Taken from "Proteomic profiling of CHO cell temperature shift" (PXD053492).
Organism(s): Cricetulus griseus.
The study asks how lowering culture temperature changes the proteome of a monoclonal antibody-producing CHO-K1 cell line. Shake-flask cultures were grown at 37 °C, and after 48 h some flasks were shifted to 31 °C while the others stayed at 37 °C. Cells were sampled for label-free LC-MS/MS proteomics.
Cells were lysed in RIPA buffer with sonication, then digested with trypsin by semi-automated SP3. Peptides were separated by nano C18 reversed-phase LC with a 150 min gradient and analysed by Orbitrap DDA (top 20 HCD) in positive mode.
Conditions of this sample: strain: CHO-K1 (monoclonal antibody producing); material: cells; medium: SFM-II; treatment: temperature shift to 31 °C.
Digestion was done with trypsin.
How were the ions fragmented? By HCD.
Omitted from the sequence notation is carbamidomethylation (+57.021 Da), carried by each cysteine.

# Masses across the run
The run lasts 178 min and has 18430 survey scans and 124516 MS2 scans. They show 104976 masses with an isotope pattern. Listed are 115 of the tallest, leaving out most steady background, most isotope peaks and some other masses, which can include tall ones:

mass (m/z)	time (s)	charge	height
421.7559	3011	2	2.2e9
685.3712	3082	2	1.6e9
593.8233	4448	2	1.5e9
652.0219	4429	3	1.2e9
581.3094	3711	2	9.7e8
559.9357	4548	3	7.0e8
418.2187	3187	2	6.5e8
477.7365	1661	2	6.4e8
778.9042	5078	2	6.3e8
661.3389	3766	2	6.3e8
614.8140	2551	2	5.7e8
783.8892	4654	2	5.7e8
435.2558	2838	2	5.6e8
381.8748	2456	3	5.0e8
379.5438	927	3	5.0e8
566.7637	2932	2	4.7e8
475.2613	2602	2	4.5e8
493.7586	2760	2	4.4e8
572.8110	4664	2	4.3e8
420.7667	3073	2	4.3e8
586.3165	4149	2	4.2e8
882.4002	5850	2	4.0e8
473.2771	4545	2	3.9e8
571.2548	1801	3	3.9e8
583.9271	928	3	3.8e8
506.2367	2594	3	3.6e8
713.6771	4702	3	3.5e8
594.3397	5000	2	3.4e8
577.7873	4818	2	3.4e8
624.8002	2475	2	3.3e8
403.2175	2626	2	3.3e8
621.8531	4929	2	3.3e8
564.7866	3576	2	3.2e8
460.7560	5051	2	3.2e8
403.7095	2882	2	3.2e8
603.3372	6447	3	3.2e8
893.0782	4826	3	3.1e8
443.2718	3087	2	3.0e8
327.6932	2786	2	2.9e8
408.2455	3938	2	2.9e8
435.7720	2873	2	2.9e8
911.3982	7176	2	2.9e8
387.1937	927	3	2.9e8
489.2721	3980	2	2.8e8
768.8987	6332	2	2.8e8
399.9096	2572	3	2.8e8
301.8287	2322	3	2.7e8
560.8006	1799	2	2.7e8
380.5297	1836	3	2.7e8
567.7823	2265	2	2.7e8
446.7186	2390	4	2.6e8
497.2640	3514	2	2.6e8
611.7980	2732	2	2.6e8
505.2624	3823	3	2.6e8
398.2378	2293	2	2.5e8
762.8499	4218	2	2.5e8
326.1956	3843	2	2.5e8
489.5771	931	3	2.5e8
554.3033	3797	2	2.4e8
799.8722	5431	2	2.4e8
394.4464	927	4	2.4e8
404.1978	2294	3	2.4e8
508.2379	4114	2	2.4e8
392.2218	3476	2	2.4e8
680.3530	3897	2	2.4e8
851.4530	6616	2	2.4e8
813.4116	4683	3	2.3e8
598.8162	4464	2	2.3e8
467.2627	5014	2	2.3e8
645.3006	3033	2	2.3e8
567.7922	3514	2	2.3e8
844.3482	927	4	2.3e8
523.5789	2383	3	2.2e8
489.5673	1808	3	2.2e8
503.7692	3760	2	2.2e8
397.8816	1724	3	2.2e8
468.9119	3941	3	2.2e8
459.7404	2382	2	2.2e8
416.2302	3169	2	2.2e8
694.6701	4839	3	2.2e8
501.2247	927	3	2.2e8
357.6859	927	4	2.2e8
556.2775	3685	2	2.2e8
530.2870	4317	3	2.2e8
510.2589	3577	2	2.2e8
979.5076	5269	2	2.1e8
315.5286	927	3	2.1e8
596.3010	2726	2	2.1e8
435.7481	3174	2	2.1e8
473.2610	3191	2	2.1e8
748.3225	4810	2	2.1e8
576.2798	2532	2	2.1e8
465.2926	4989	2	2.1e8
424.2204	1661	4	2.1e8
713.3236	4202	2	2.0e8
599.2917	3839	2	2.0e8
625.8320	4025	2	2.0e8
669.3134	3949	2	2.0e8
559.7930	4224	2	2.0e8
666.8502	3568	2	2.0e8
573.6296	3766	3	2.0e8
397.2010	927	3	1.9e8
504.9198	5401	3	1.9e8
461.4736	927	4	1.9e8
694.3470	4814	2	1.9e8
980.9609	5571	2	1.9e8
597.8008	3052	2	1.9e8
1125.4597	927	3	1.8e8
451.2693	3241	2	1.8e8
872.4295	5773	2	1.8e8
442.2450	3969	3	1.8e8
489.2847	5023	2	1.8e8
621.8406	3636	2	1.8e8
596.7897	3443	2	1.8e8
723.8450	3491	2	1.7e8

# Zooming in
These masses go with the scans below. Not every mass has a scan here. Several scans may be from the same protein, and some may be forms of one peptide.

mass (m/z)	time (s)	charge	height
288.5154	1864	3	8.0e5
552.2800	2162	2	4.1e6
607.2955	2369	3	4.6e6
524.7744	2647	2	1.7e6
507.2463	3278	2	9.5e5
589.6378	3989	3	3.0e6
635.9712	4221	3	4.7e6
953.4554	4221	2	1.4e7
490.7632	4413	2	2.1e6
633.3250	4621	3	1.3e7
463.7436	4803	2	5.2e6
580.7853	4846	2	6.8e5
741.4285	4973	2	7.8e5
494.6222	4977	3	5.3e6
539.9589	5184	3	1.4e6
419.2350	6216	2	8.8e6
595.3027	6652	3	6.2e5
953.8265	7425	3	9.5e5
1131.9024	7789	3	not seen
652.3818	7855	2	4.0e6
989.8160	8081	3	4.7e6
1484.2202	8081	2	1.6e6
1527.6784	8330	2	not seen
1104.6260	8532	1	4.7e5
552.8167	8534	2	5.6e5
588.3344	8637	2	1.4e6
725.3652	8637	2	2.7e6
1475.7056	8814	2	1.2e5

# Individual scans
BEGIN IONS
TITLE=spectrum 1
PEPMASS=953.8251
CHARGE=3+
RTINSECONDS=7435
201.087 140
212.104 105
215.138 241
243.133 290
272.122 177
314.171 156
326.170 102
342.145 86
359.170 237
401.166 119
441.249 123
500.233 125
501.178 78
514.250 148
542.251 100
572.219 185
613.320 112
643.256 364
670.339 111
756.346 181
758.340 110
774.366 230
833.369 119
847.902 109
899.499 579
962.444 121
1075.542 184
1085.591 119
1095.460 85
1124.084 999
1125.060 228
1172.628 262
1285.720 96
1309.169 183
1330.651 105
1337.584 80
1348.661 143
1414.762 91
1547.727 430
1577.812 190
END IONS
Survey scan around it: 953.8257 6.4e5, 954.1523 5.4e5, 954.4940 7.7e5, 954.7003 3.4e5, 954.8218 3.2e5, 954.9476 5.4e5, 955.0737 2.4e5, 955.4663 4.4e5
Interpretation: LEAEAVPEVSEKYEISSVPTFLFFK (confident)
Ions assigned: y3 +FFK (441.249), y7 (899.499), y9 +SV (1085.591), y10 +S (1172.628), y11 +I (1285.720), y12 +E (1414.762), y13 +Y (1577.812), y18^2+ (1075.542), y19^2+ +P (1124.084), y23^2+ (1309.169), b2 +LE (243.133), b3 +A (314.171), b5 +EA (514.250), b6 +V (613.320), b24-NH3^2+ (1348.661), a2 (215.138), internal EA (201.087), internal AEA (272.122), internal VPE (326.170), internal EAEA (401.166), internal PEVSEK (670.339)

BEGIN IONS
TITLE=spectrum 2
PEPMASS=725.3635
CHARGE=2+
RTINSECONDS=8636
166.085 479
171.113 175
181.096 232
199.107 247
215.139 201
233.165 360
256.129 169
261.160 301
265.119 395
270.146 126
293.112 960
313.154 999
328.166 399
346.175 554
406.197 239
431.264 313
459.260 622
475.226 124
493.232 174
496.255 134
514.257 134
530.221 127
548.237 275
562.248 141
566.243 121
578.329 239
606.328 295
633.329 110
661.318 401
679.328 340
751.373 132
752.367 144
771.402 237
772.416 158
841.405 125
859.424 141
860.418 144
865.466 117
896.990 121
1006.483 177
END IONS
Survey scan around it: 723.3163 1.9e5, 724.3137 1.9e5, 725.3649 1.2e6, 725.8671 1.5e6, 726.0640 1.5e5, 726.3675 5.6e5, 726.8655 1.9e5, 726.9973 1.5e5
Interpretation: YEISSVPTFLFF (confident)
Ions assigned: y1 +F (166.085), y2 +F (313.154), y6 (771.402), b2 +YE (293.112), b3 +I (406.197), b4 +S (493.232), b6 +SV (679.328), b5-H2O (562.248), b6-H2O (661.318), b8-H2O (859.424), b9-H2O (1006.483), a2 (265.119), internal PT-CO (171.113), internal PT-H2O (181.096), internal PT (199.107), internal FL-CO (233.165), internal FL (261.160), internal PTF-H2O (328.166), internal PTF (346.175), internal PTFL (459.260), internal PTFLF (606.328)

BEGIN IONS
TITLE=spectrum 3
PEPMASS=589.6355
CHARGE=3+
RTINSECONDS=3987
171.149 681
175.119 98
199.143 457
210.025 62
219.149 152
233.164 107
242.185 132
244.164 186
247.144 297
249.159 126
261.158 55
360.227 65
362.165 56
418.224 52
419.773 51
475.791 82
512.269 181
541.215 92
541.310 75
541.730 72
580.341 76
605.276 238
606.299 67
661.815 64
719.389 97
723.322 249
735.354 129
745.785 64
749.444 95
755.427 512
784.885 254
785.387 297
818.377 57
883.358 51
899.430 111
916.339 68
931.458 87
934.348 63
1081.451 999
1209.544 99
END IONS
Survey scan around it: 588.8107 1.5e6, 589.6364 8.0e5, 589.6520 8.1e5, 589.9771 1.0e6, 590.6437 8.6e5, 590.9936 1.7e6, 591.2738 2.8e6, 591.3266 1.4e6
Interpretation: VVVFIKPTCPYCQR (confident)
Ions assigned: y1 +R (175.119), y5 (723.322), y5^2+ (362.165), y6 +C (883.358), y8 +PT (1081.451), y9 +K (1209.544), y9^2+ (605.276), y10^2+ +I (661.815), y11^2+ +F (735.354), y12^2+ +V (784.885), b2 +VV (199.143), a2 (171.149), internal VF-CO (219.149), internal FI-CO (233.164), internal IK (242.185), internal VF (247.144), internal FI (261.158), internal VFI (360.227), y12^2+ isotope (785.387)

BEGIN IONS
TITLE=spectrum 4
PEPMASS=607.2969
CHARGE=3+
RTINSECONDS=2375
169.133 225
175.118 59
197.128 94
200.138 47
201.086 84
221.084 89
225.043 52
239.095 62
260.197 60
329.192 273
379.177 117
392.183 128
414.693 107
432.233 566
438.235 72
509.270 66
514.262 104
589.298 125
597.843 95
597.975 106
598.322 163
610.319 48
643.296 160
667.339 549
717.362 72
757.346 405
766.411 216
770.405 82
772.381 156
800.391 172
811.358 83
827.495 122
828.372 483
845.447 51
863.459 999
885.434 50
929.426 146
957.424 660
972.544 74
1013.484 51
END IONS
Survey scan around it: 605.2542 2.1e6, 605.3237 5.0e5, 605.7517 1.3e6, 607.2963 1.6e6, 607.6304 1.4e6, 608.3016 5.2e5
Interpretation: LREDENAEPVGTAYQK (confident)
Ions assigned: y3 +YQK (438.235), y4 +A (509.270), y5 +T (610.319), y6 +G (667.339), y7 +V (766.411), y8 +P (863.459), y8^2+ (432.233), y11^2+ +NAE (589.298), b4 (514.262), b5 +E (643.296), b6 +N (757.346), b6^2+ (379.177), b7 +A (828.372), b7^2+ (414.693), b8 +E (957.424), y8-H2O (845.447), b7-NH3 (811.358), a7 (800.391), a8 (929.426), internal PV-CO (169.133), internal PV (197.128), internal AE (201.086)

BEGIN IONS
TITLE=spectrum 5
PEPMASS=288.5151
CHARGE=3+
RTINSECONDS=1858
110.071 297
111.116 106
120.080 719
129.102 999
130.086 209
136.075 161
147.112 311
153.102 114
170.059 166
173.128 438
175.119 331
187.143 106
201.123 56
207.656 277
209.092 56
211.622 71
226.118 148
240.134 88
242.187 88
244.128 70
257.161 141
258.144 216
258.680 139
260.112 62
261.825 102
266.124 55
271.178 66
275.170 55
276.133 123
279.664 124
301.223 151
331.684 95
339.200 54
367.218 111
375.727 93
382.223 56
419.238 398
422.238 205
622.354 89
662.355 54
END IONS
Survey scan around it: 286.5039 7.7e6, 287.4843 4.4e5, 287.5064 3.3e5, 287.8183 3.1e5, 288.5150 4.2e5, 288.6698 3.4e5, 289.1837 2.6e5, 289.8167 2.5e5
Interpretation: LKTVFQK (confident)
Ions assigned: y1 +K (147.112), y2 +Q (275.170), y3 +F (422.238), y3^2+ (211.622), y5 +TV (622.354), y6^2+ +K (375.727), b2 +LK (242.187), y1-H2O (129.102), y1-NH3 (130.086), y2-H2O (257.161), y2-NH3 (258.144), y6-NH3^2+ (367.218), F immonium (120.080)

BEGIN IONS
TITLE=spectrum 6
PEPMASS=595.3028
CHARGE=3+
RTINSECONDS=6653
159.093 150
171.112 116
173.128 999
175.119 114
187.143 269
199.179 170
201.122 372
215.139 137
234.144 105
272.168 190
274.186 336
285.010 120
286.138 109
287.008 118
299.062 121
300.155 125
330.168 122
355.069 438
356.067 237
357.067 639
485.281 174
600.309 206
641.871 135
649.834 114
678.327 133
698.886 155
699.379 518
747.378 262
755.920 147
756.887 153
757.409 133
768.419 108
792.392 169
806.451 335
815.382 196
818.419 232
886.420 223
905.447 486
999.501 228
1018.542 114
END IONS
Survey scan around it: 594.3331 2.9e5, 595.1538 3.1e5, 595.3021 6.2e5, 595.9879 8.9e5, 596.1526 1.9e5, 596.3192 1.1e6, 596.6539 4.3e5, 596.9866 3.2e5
Interpretation: SLADVDAILAHTMGDVR (confident)
Ions assigned: y1 +R (175.119), y2 +V (274.186), y6 (678.327), y7 +H (815.382), y8 +A (886.420), y9 +L (999.501), y12^2+ +DAI (649.834), y14^2+ +DV (756.887), y15^2+ +A (792.392), b2 +SL (201.122), a2 (173.128), internal LAD (300.155)
Probable co-eluting peptide: VGELLQQISAFDNVPR, 3+, precursor 595.99. Ions: b3 (286.138), y4 (485.281), y5 (600.309), y6 (747.378), b7 (768.419), y7 (818.419), y8 (905.447)

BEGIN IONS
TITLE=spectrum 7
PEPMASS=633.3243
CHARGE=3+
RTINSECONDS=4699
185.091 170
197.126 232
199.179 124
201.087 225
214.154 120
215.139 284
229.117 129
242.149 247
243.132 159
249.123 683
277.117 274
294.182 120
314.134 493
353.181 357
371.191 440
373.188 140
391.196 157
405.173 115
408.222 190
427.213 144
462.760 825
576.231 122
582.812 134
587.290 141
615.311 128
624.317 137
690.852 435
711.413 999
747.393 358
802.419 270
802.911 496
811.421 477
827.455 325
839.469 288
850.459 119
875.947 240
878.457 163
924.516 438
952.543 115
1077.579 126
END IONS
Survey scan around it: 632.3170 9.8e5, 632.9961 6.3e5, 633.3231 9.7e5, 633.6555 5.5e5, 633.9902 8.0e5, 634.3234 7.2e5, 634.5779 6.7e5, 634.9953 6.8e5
Interpretation: FEQLSESAKEELVNFK (probable)
Ions assigned: y2 +FK (294.182), y3 +N (408.222), y7 (878.457), y9 +AK (1077.579), y10^2+ +S (582.812), y12^2+ +SE (690.852), y13^2+ +L (747.393), y14^2+ +Q (811.421), y15^2+ +E (875.947), b2 +FE (277.117), b3 +Q (405.173), y3-NH3 (391.196), y14-H2O^2+ (802.419), y14-NH3^2+ (802.911), a2 (249.123), internal EQL-H2O (353.181), internal EQL (371.191)

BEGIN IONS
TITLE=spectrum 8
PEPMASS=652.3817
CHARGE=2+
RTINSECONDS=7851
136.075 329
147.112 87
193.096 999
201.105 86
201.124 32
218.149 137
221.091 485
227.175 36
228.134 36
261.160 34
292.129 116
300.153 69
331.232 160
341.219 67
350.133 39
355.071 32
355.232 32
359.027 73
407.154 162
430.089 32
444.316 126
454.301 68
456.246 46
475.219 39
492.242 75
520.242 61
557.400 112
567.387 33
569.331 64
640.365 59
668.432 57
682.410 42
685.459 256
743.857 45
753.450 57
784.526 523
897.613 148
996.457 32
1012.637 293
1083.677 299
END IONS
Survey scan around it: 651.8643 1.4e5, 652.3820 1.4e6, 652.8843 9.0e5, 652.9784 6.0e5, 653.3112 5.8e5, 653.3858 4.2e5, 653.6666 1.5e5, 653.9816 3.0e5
Interpretation: GYADIVQLLLAK (confident)
Ions assigned: y1 +K (147.112), y2 +A (218.149), y3 +L (331.232), y4 +L (444.316), y5 +L (557.400), y6 +Q (685.459), y7 +V (784.526), y8 +I (897.613), y9 +D (1012.637), y10 +A (1083.677), b2 +GY (221.091), b3 +A (292.129), b4 +D (407.154), b5 +I (520.242), y2-NH3 (201.124), y6-NH3 (668.432), a2 (193.096), a5 (492.242), internal LL (227.175), internal VQ (228.134), internal ADI (300.153), internal IVQ (341.219), internal YAD (350.133), internal QLL (355.232), internal IVQL (454.301), internal DIVQ (456.246), Y immonium (136.075)

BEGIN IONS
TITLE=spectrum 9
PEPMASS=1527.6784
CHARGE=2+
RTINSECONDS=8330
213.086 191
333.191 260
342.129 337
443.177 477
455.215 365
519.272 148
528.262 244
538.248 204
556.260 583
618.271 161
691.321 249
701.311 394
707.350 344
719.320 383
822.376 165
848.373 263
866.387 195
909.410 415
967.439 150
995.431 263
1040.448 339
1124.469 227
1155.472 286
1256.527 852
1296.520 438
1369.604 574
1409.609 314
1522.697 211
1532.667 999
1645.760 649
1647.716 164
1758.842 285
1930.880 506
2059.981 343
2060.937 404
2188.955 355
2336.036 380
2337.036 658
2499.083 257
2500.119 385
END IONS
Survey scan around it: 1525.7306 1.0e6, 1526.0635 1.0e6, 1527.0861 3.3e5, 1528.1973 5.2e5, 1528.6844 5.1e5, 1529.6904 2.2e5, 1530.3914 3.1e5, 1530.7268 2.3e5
Interpretation: TPDELYFEEGDIIYITDMSDTSWWK (confident)
Ions assigned: y2 +WK (333.191), y3 +W (519.272), y5 +TS (707.350), y6 +D (822.376), y7 +S (909.410), y8 +M (1040.448), y9 +D (1155.472), y10 +T (1256.527), y11 +I (1369.604), y12 +Y (1532.667), y13 +I (1645.760), y14 +I (1758.842), y16 +GD (1930.880), y18 +EE (2188.955), y19 +F (2336.036), y20 +Y (2499.083), b4 (443.177), b5 +L (556.260), b6 +Y (719.320), b7 +F (866.387), b8 +E (995.431), b9 +E (1124.469), b11 +GD (1296.520), b12 +I (1409.609), b13 +I (1522.697), b5-H2O (538.248), b6-H2O (701.311), b7-H2O (848.373), a5 (528.262), a8 (967.439), internal PD (213.086), internal PDE (342.129), internal PDEL (455.215), internal PDELY (618.271), y19 isotope (2337.036)

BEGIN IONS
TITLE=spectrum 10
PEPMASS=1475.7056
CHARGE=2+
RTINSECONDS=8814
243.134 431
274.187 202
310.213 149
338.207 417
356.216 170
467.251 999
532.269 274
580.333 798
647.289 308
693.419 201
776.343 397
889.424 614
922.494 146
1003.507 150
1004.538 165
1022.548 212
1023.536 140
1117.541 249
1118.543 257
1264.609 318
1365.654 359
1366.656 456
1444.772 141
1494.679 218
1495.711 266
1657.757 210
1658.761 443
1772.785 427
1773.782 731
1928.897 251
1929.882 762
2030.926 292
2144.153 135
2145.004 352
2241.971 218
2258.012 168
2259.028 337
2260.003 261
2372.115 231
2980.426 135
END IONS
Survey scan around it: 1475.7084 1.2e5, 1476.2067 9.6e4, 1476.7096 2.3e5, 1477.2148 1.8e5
Interpretation: (pyro)-QILEILNNTGVDYETFDILEDEEVR (confident)
Ions assigned: y2 +VR (274.187), y4 +EE (532.269), y6 +ED (776.343), y7 +L (889.424), y9 +DI (1117.541), y10 +F (1264.609), y11 +T (1365.654), y12 +E (1494.679), y13 +Y (1657.757), y14 +D (1772.785), y19 (2258.012), b3 +(pyro)-QIL (338.207), b4 +E (467.251), b5 +I (580.333), b6 +L (693.419), b9 +NNT (1022.548), b9-H2O (1004.538), a3 (310.213), internal LE (243.134), internal ILE (356.216), y9 isotope (1118.543), y11 isotope (1366.656), y14 isotope (1773.782), y19 isotope (2259.028)

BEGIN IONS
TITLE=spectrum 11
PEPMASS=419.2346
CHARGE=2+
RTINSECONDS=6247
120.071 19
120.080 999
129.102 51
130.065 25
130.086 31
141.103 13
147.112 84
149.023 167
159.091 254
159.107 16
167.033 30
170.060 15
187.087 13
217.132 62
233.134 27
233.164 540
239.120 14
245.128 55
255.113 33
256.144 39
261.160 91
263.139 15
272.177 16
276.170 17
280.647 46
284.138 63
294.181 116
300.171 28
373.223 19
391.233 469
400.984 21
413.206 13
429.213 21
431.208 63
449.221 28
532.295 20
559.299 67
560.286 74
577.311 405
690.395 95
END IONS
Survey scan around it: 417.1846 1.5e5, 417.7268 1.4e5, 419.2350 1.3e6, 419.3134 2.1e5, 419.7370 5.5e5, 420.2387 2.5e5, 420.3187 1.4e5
Interpretation: LFMKGNK (likely)
Ions assigned: y1 +K (147.112), b2 +LF (261.160), b5 +MKG (577.311), y1-H2O (129.102), y1-NH3 (130.086), b5-H2O (559.299), b5-NH3 (560.286), b5-NH3^2+ (280.647), a2 (233.164), internal MKGN (431.208), F immonium (120.080)

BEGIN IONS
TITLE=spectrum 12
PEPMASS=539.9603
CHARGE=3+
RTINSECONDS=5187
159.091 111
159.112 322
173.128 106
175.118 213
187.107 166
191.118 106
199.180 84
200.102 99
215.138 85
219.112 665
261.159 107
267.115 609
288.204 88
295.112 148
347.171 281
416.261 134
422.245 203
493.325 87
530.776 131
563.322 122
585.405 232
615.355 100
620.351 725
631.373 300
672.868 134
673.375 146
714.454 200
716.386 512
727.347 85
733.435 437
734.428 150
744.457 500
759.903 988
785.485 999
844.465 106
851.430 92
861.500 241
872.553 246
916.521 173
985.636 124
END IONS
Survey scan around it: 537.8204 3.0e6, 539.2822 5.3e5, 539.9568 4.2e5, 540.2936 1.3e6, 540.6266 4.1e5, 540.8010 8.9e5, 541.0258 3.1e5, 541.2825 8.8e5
Interpretation: VSSDEDLKLTELLR (confident)
Ions assigned: y1 +R (175.118), y2 +L (288.204), y5 +TEL (631.373), y6 +L (744.457), y7 +K (872.553), y8 +L (985.636), y8^2+ (493.325), y10^2+ +ED (615.355), y11^2+ +D (672.868), y12^2+ +S (716.386), y13^2+ +S (759.903), b2 +VS (187.107), a2 (159.112), y11^2+ isotope (673.375)

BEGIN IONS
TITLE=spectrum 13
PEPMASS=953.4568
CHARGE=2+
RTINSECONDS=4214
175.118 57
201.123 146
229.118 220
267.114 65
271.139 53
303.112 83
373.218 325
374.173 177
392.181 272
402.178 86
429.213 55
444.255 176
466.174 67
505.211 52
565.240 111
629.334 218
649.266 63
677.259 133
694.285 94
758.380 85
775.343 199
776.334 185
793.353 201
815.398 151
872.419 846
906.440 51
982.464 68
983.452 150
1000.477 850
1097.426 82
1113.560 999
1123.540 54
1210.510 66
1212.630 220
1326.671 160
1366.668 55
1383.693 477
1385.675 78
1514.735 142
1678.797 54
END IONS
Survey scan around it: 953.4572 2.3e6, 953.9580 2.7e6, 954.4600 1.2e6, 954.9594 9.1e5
Interpretation: EVYMGNVIQGGEGQAPTR (confident)
Ions assigned: y1 +R (175.118), y3 +PT (373.218), y4 +A (444.255), y6 +GQ (629.334), y7 +E (758.380), y8 +G (815.398), y9 +G (872.419), y10 +Q (1000.477), y11 +I (1113.560), y12 +V (1212.630), y13 +N (1326.671), y14 +G (1383.693), y15 +M (1514.735), b2 +EV (229.118), b3 +Y (392.181), b6 +MGN (694.285), b7 +V (793.353), b8 +I (906.440), y10-H2O (982.464), y10-NH3 (983.452), y14-NH3 (1366.668), b3-H2O (374.173), b4-H2O (505.211), b6-NH3 (677.259), b7-H2O (775.343), a2 (201.123), internal GNV (271.139), internal MGN (303.112), internal MGNV (402.178), internal YMGN (466.174)

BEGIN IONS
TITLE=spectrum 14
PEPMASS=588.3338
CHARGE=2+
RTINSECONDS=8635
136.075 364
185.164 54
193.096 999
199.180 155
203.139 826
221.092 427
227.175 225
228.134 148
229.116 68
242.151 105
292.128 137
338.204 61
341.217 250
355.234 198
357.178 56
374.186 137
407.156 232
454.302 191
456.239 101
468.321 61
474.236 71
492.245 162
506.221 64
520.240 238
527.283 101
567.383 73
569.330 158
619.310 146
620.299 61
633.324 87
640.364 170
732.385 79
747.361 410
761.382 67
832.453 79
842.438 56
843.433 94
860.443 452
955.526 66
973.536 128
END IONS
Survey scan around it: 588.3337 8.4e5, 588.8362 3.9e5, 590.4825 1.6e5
Compared with scan 8, this peptide measures about 128.10 Da lighter. The peaks in common include scan 8's b2, b3, b4 and b5. Moved by the same mass: that scan's y3 to 203.139 (y2 here).
Interpretation: GYADIVQLLLA (confident)
Ions assigned: y2 +LA (203.139), b2 +GY (221.092), b3 +A (292.128), b4 +D (407.156), b5 +I (520.240), b6 +V (619.310), b7 +Q (747.361), b8 +L (860.443), b9 +L (973.536), b8-H2O (842.438), b8-NH3 (843.433), b9-H2O (955.526), a2 (193.096), a5 (492.245), a8 (832.453), internal LL-CO (199.180), internal LL (227.175), internal VQ (228.134), internal DI (229.116), internal QL (242.151), internal IVQ (341.217), internal QLL (355.234), internal IVQL (454.302), internal QLLL (468.321), Y immonium (136.075)

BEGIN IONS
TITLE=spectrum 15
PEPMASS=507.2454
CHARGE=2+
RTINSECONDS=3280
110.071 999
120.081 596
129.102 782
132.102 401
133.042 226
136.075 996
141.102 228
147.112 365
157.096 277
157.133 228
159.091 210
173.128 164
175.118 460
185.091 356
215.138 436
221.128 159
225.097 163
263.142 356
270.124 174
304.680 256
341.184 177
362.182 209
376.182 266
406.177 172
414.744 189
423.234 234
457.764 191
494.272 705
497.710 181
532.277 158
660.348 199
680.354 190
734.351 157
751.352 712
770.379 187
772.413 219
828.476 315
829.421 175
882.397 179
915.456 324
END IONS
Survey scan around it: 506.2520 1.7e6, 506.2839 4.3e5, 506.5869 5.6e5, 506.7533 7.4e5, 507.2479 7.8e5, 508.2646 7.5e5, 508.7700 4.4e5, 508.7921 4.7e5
Interpretation: LTHAAPCML (confident)
Ions assigned: y1 +L (132.102), y2 +M (263.142), b2 +LT (215.138), b4 +HA (423.234), b5 +A (494.272), b7 +PC (751.352), b7^2+ (376.182), b8 +M (882.397), H immonium (110.071), C(cam) immonium (133.042)

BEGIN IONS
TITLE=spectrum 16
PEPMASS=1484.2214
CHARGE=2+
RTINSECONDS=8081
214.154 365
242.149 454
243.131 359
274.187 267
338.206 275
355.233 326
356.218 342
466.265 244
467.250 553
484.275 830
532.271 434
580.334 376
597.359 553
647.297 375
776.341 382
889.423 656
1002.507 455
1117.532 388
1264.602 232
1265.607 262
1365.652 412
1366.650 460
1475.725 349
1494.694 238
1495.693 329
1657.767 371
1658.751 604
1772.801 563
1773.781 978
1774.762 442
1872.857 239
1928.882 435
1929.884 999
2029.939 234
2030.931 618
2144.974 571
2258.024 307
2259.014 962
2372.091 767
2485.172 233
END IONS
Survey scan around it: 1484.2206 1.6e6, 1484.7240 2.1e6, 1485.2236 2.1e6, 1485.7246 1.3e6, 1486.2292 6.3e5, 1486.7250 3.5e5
Compared with scan 10, the neutral mass is about 17.03 Da heavier. Recurring here: that scan's y6, y7, y9, y10, y11, y12, y13 and y19. Shifted by that mass: that scan's b3 to 355.233, b4 to 484.275, b5 to 597.359.
Interpretation: QILEILNNTGVDYETFDILEDEEVR (confident)
Ions assigned: y2 +VR (274.187), y4 +EE (532.271), y5 +D (647.297), y6 +E (776.341), y7 +L (889.423), y8 +I (1002.507), y9 +D (1117.532), y10 +F (1264.602), y11 +T (1365.652), y12 +E (1494.694), y13 +Y (1657.767), y16 +GVD (1928.882), y19 +NNT (2258.024), b2 +QI (242.149), b3 +L (355.233), b4 +E (484.275), b5 +I (597.359), b3-NH3 (338.206), b4-H2O (466.265), b4-NH3 (467.250), b5-NH3 (580.334), a2 (214.154), p-NH3^2+ (1475.725), internal LE (243.131), internal ILE (356.218), y10 isotope (1265.607), y11 isotope (1366.650), y12 isotope (1495.693)

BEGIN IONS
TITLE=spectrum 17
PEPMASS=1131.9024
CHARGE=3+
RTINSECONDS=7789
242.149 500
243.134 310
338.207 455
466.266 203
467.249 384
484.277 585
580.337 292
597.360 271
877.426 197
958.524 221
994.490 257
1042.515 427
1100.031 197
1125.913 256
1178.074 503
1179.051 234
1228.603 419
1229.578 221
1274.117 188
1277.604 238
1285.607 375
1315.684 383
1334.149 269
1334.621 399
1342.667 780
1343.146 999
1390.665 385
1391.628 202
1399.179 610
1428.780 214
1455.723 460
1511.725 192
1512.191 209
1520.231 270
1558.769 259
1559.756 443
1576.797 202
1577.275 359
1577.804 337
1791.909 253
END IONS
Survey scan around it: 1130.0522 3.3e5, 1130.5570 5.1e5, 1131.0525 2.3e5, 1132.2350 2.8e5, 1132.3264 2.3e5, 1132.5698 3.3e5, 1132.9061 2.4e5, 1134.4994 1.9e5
Relative to scan 16, this peptide measures about 426.26 Da heavier. The peaks in common include scan 16's b2, b4 and b5. Shifted by that mass: scan 16's y4 to 958.524 (y8 here), y7 to 1315.684 (y11 here), y8 to 1428.780 (y12 here), y11 to 1791.909 (y15 here).
Interpretation: QILEILNNTGVDYETFDILEDEEVRQGLK (probable)
Ions assigned: y8 (958.524), y11 +LED (1315.684), y12 +I (1428.780), y15 +TFD (1791.909), y17^2+ +YE (1042.515), y18^2+ +D (1100.031), y20^2+ +GV (1178.074), y21^2+ +T (1228.603), y22^2+ +N (1285.607), y24^2+ +LN (1399.179), y25^2+ +I (1455.723), y26^2+ +E (1520.231), y27^2+ +L (1576.797), b2 +QI (242.149), b4 +LE (484.277), b5 +I (597.360), y24-NH3^2+ (1390.665), y26-NH3^2+ (1511.725), b3-NH3 (338.207), b4-H2O (466.266), b4-NH3 (467.249), b5-NH3 (580.337), b27-H2O^2+ (1558.769), p-H2O^3+ (1125.913), internal LE (243.134)

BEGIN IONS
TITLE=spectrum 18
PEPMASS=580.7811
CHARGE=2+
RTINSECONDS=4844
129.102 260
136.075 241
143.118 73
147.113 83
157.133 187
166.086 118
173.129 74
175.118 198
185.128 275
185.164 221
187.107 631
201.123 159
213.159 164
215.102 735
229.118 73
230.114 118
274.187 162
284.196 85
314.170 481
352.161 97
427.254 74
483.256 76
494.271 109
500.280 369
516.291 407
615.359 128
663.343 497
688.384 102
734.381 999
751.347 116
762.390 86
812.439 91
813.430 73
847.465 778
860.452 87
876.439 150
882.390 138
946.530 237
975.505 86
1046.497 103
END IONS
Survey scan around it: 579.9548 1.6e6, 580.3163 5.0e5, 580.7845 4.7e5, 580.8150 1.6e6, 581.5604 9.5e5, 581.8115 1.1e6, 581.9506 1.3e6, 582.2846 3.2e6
Relative to scan 15, the neutral mass is about 147.07 Da heavier. The peaks in common include scan 15's b5, b7 and b8.
Interpretation: LTHAAPCMLF (likely)
Ions assigned: y1 +F (166.086), b5 (494.271), b7 +PC (751.347), b8 +M (882.390)

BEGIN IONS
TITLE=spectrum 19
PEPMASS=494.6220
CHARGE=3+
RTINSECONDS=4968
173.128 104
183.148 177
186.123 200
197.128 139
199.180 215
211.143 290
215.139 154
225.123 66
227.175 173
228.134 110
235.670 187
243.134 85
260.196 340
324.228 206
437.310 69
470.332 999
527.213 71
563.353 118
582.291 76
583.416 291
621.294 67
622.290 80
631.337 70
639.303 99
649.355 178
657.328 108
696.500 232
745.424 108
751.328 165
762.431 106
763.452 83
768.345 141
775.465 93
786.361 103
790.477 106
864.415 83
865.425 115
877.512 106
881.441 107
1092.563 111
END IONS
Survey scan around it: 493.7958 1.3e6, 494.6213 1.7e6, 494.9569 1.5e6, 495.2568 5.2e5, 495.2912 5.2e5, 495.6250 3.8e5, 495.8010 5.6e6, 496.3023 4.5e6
Interpretation: ELKDNGELLPILK (confident)
Ions assigned: y2 +LK (260.196), y4 +PI (470.332), y4^2+ (235.670), y5 +L (583.416), y6 +L (696.500), b2 +EL (243.134), b7 (786.361), b2-H2O (225.123), b5-H2O (582.291), b6-H2O (639.303), b7-H2O (768.345), b8-H2O (881.441), b10-NH3 (1092.563), a2 (215.139), internal LP-CO (183.148), internal LL-CO (199.180), internal LP (211.143), internal LL (227.175), internal LLP (324.228), internal LLPI (437.310)

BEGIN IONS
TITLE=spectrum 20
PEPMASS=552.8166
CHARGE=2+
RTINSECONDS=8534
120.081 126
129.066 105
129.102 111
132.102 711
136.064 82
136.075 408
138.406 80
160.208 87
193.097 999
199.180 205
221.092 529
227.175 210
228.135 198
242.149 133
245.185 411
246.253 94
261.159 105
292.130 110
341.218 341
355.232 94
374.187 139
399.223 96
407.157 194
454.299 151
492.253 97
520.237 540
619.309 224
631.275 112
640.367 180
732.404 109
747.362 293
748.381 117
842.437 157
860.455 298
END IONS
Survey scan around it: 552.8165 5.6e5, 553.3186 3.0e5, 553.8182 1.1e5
Relative to scan 14, this peptide measures about 71.03 Da lighter. The peaks in common include scan 14's b2, b3, b4, b5, b6, b7 and b8. Moved by the same mass: that scan's y2 to 132.102 (y1 here).
Interpretation: GYADIVQLLL (confident)
Ions assigned: y1 +L (132.102), y2 +L (245.185), b2 +GY (221.092), b3 +A (292.130), b4 +D (407.157), b5 +I (520.237), b6 +V (619.309), b7 +Q (747.362), b8 +L (860.455), y2-H2O (227.175), b8-H2O (842.437), a2 (193.097), internal VQ (228.135), internal QL (242.149), internal IVQ (341.218), internal QLL (355.232), internal ADIV (399.223), internal IVQL (454.299), Y immonium (136.075)

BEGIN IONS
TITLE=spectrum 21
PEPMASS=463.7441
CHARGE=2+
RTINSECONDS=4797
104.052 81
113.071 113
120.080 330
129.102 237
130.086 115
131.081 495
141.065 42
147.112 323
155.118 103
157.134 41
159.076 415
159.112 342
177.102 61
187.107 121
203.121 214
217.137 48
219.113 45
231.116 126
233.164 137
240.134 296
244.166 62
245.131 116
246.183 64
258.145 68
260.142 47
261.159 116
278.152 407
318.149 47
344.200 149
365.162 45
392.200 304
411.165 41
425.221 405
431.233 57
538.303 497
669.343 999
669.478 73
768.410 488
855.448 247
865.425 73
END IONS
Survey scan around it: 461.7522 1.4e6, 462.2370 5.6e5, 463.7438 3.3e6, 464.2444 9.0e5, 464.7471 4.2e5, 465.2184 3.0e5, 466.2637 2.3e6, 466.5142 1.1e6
Interpretation: ASVMLFMK (confident)
Ions assigned: y1 +K (147.112), y2 +M (278.152), y3 +F (425.221), y4 +L (538.303), y5 +M (669.343), y6 +V (768.410), y7 +S (855.448), b2 +AS (159.076), b3 +V (258.145), y1-H2O (129.102), y1-NH3 (130.086), y2-H2O (260.142), b2-H2O (141.065), b3-H2O (240.134), a2 (131.081), internal SV-CO (159.112), internal SV (187.107), internal VM-CO (203.121), internal ML-CO (217.137), internal VM (231.116), internal LF-CO (233.164), internal ML (245.131), internal LF (261.159), internal SVM (318.149), internal VML (344.200), internal MLF (392.200), internal SVML (431.233), M immonium (104.052), F immonium (120.080)

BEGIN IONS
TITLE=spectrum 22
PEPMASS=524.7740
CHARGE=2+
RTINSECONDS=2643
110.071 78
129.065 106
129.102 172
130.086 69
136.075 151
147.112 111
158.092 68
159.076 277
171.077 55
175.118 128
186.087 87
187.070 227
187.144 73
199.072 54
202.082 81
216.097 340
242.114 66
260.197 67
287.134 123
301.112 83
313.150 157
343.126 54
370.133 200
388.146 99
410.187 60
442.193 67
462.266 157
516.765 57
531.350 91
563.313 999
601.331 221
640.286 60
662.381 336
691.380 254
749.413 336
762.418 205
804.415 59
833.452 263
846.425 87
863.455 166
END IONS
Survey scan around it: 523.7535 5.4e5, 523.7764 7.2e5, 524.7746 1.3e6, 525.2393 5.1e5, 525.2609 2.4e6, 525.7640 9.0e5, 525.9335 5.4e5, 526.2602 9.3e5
Interpretation: TNAACASLLK (confident)
Ions assigned: y1 +K (147.112), y2 +L (260.197), y5 +ASL (531.350), y6 +C (691.380), y7 +A (762.418), y8 +A (833.452), b2 +TN (216.097), b3 +A (287.134), y1-H2O (129.102), y1-NH3 (130.086), b2-NH3 (199.072)

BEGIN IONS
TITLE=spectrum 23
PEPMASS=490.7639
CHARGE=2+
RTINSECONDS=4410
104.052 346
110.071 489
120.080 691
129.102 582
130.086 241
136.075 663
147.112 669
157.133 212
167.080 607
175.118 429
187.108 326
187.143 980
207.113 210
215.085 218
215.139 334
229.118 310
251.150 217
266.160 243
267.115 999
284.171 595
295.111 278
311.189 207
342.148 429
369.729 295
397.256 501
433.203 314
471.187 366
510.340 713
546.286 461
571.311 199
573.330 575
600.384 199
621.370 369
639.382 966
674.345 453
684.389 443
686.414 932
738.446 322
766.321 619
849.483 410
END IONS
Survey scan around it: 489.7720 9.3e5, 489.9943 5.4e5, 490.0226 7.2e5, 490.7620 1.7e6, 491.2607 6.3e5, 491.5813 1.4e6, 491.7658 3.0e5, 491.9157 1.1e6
Interpretation: (pyro)-QMVEILHK (confident)
Ions assigned: y1 +K (147.112), y2 +H (284.171), y3 +L (397.256), y4 +I (510.340), y5 +E (639.382), y6 +V (738.446), y6^2+ (369.729), b3 +(pyro)-QMV (342.148), b4 +E (471.187), y1-H2O (129.102), y1-NH3 (130.086), y2-H2O (266.160), y5-H2O (621.370), y5-H2O^2+ (311.189), a2 (215.085), M immonium (104.052), H immonium (110.071)

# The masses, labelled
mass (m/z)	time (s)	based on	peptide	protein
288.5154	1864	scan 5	LKTVFQK	Acat1
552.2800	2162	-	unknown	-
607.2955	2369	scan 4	LREDENAEPVGTAYQK	Drebrin (A0A061IAS8)
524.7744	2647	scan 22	TNAACASLLK	Ostf1
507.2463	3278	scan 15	LTHAAPCML	Glrx3
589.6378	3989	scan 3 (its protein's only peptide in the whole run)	VVVFIKPTCPYCQR	Glrx (rests on one peptide)
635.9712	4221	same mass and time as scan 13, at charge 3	EVYMGNVIQGGEGQAPTR	Acat1
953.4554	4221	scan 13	EVYMGNVIQGGEGQAPTR	Acat1
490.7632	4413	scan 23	(pyro)-QMVEILHK	Glrx3
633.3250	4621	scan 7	FEQLSESAKEELVNFK	Snx5
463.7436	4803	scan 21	ASVMLFMK	Glrx3
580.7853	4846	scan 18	LTHAAPCMLF (uncertain)	Glrx3, if the peptide is right
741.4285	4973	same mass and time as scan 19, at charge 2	ELKDNGELLPILK	Glrx3
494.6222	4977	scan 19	ELKDNGELLPILK	Glrx3
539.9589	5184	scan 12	VSSDEDLKLTELLR	Snx5
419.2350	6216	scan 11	LFMKGNK (uncertain)	Glrx3, if the peptide is right
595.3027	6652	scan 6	SLADVDAILAHTMGDVR	Lamb2
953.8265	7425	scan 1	LEAEAVPEVSEKYEISSVPTFLFFK	Glrx3
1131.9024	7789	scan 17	QILEILNNTGVDYETFDILEDEEVRQGLK	Glrx3
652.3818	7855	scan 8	GYADIVQLLLAK	Ostf1
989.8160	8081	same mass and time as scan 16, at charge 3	QILEILNNTGVDYETFDILEDEEVR	Glrx3
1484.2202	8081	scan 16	QILEILNNTGVDYETFDILEDEEVR	Glrx3
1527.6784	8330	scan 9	TPDELYFEEGDIIYITDMSDTSWWK	Ostf1
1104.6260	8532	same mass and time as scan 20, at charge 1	GYADIVQLLL	Ostf1
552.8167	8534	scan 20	GYADIVQLLL	Ostf1
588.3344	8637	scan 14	GYADIVQLLLA	Ostf1
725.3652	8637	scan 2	YEISSVPTFLFF	Glrx3
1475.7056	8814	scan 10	(pyro)-QILEILNNTGVDYETFDILEDEEVR	Glrx3

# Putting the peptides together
- Scans 1, 2, 10, 15, 16, 17, 19, 21 and 23: 8 peptides of Glutaredoxin-3 (Glrx3, A0A8C2MFP7). These scans cover residues 70-94, 142-150, 166-173, 248-255, 268-296 and 322-334 of its 337 residues. Scans 11 and 18 may belong here too.
- Scans 5 and 13: 2 peptides of Acetyl-CoA acetyltransferase, mitochondrial (Acat1, G3I0C8). These scans cover residues 85-102 and 264-270 of its 424 residues.
- Scans 7 and 12: 2 peptides of Sorting nexin (Snx5, A0A8C2QHA9). These scans cover residues 283-296 and 350-365 of its 404 residues.
- Scans 8, 9, 14, 20 and 22: 5 peptides of Osteoclast-stimulating factor 1 (Ostf1, G3ICW1). These scans cover residues 27-51, 151-162 and 181-190 of its 214 residues.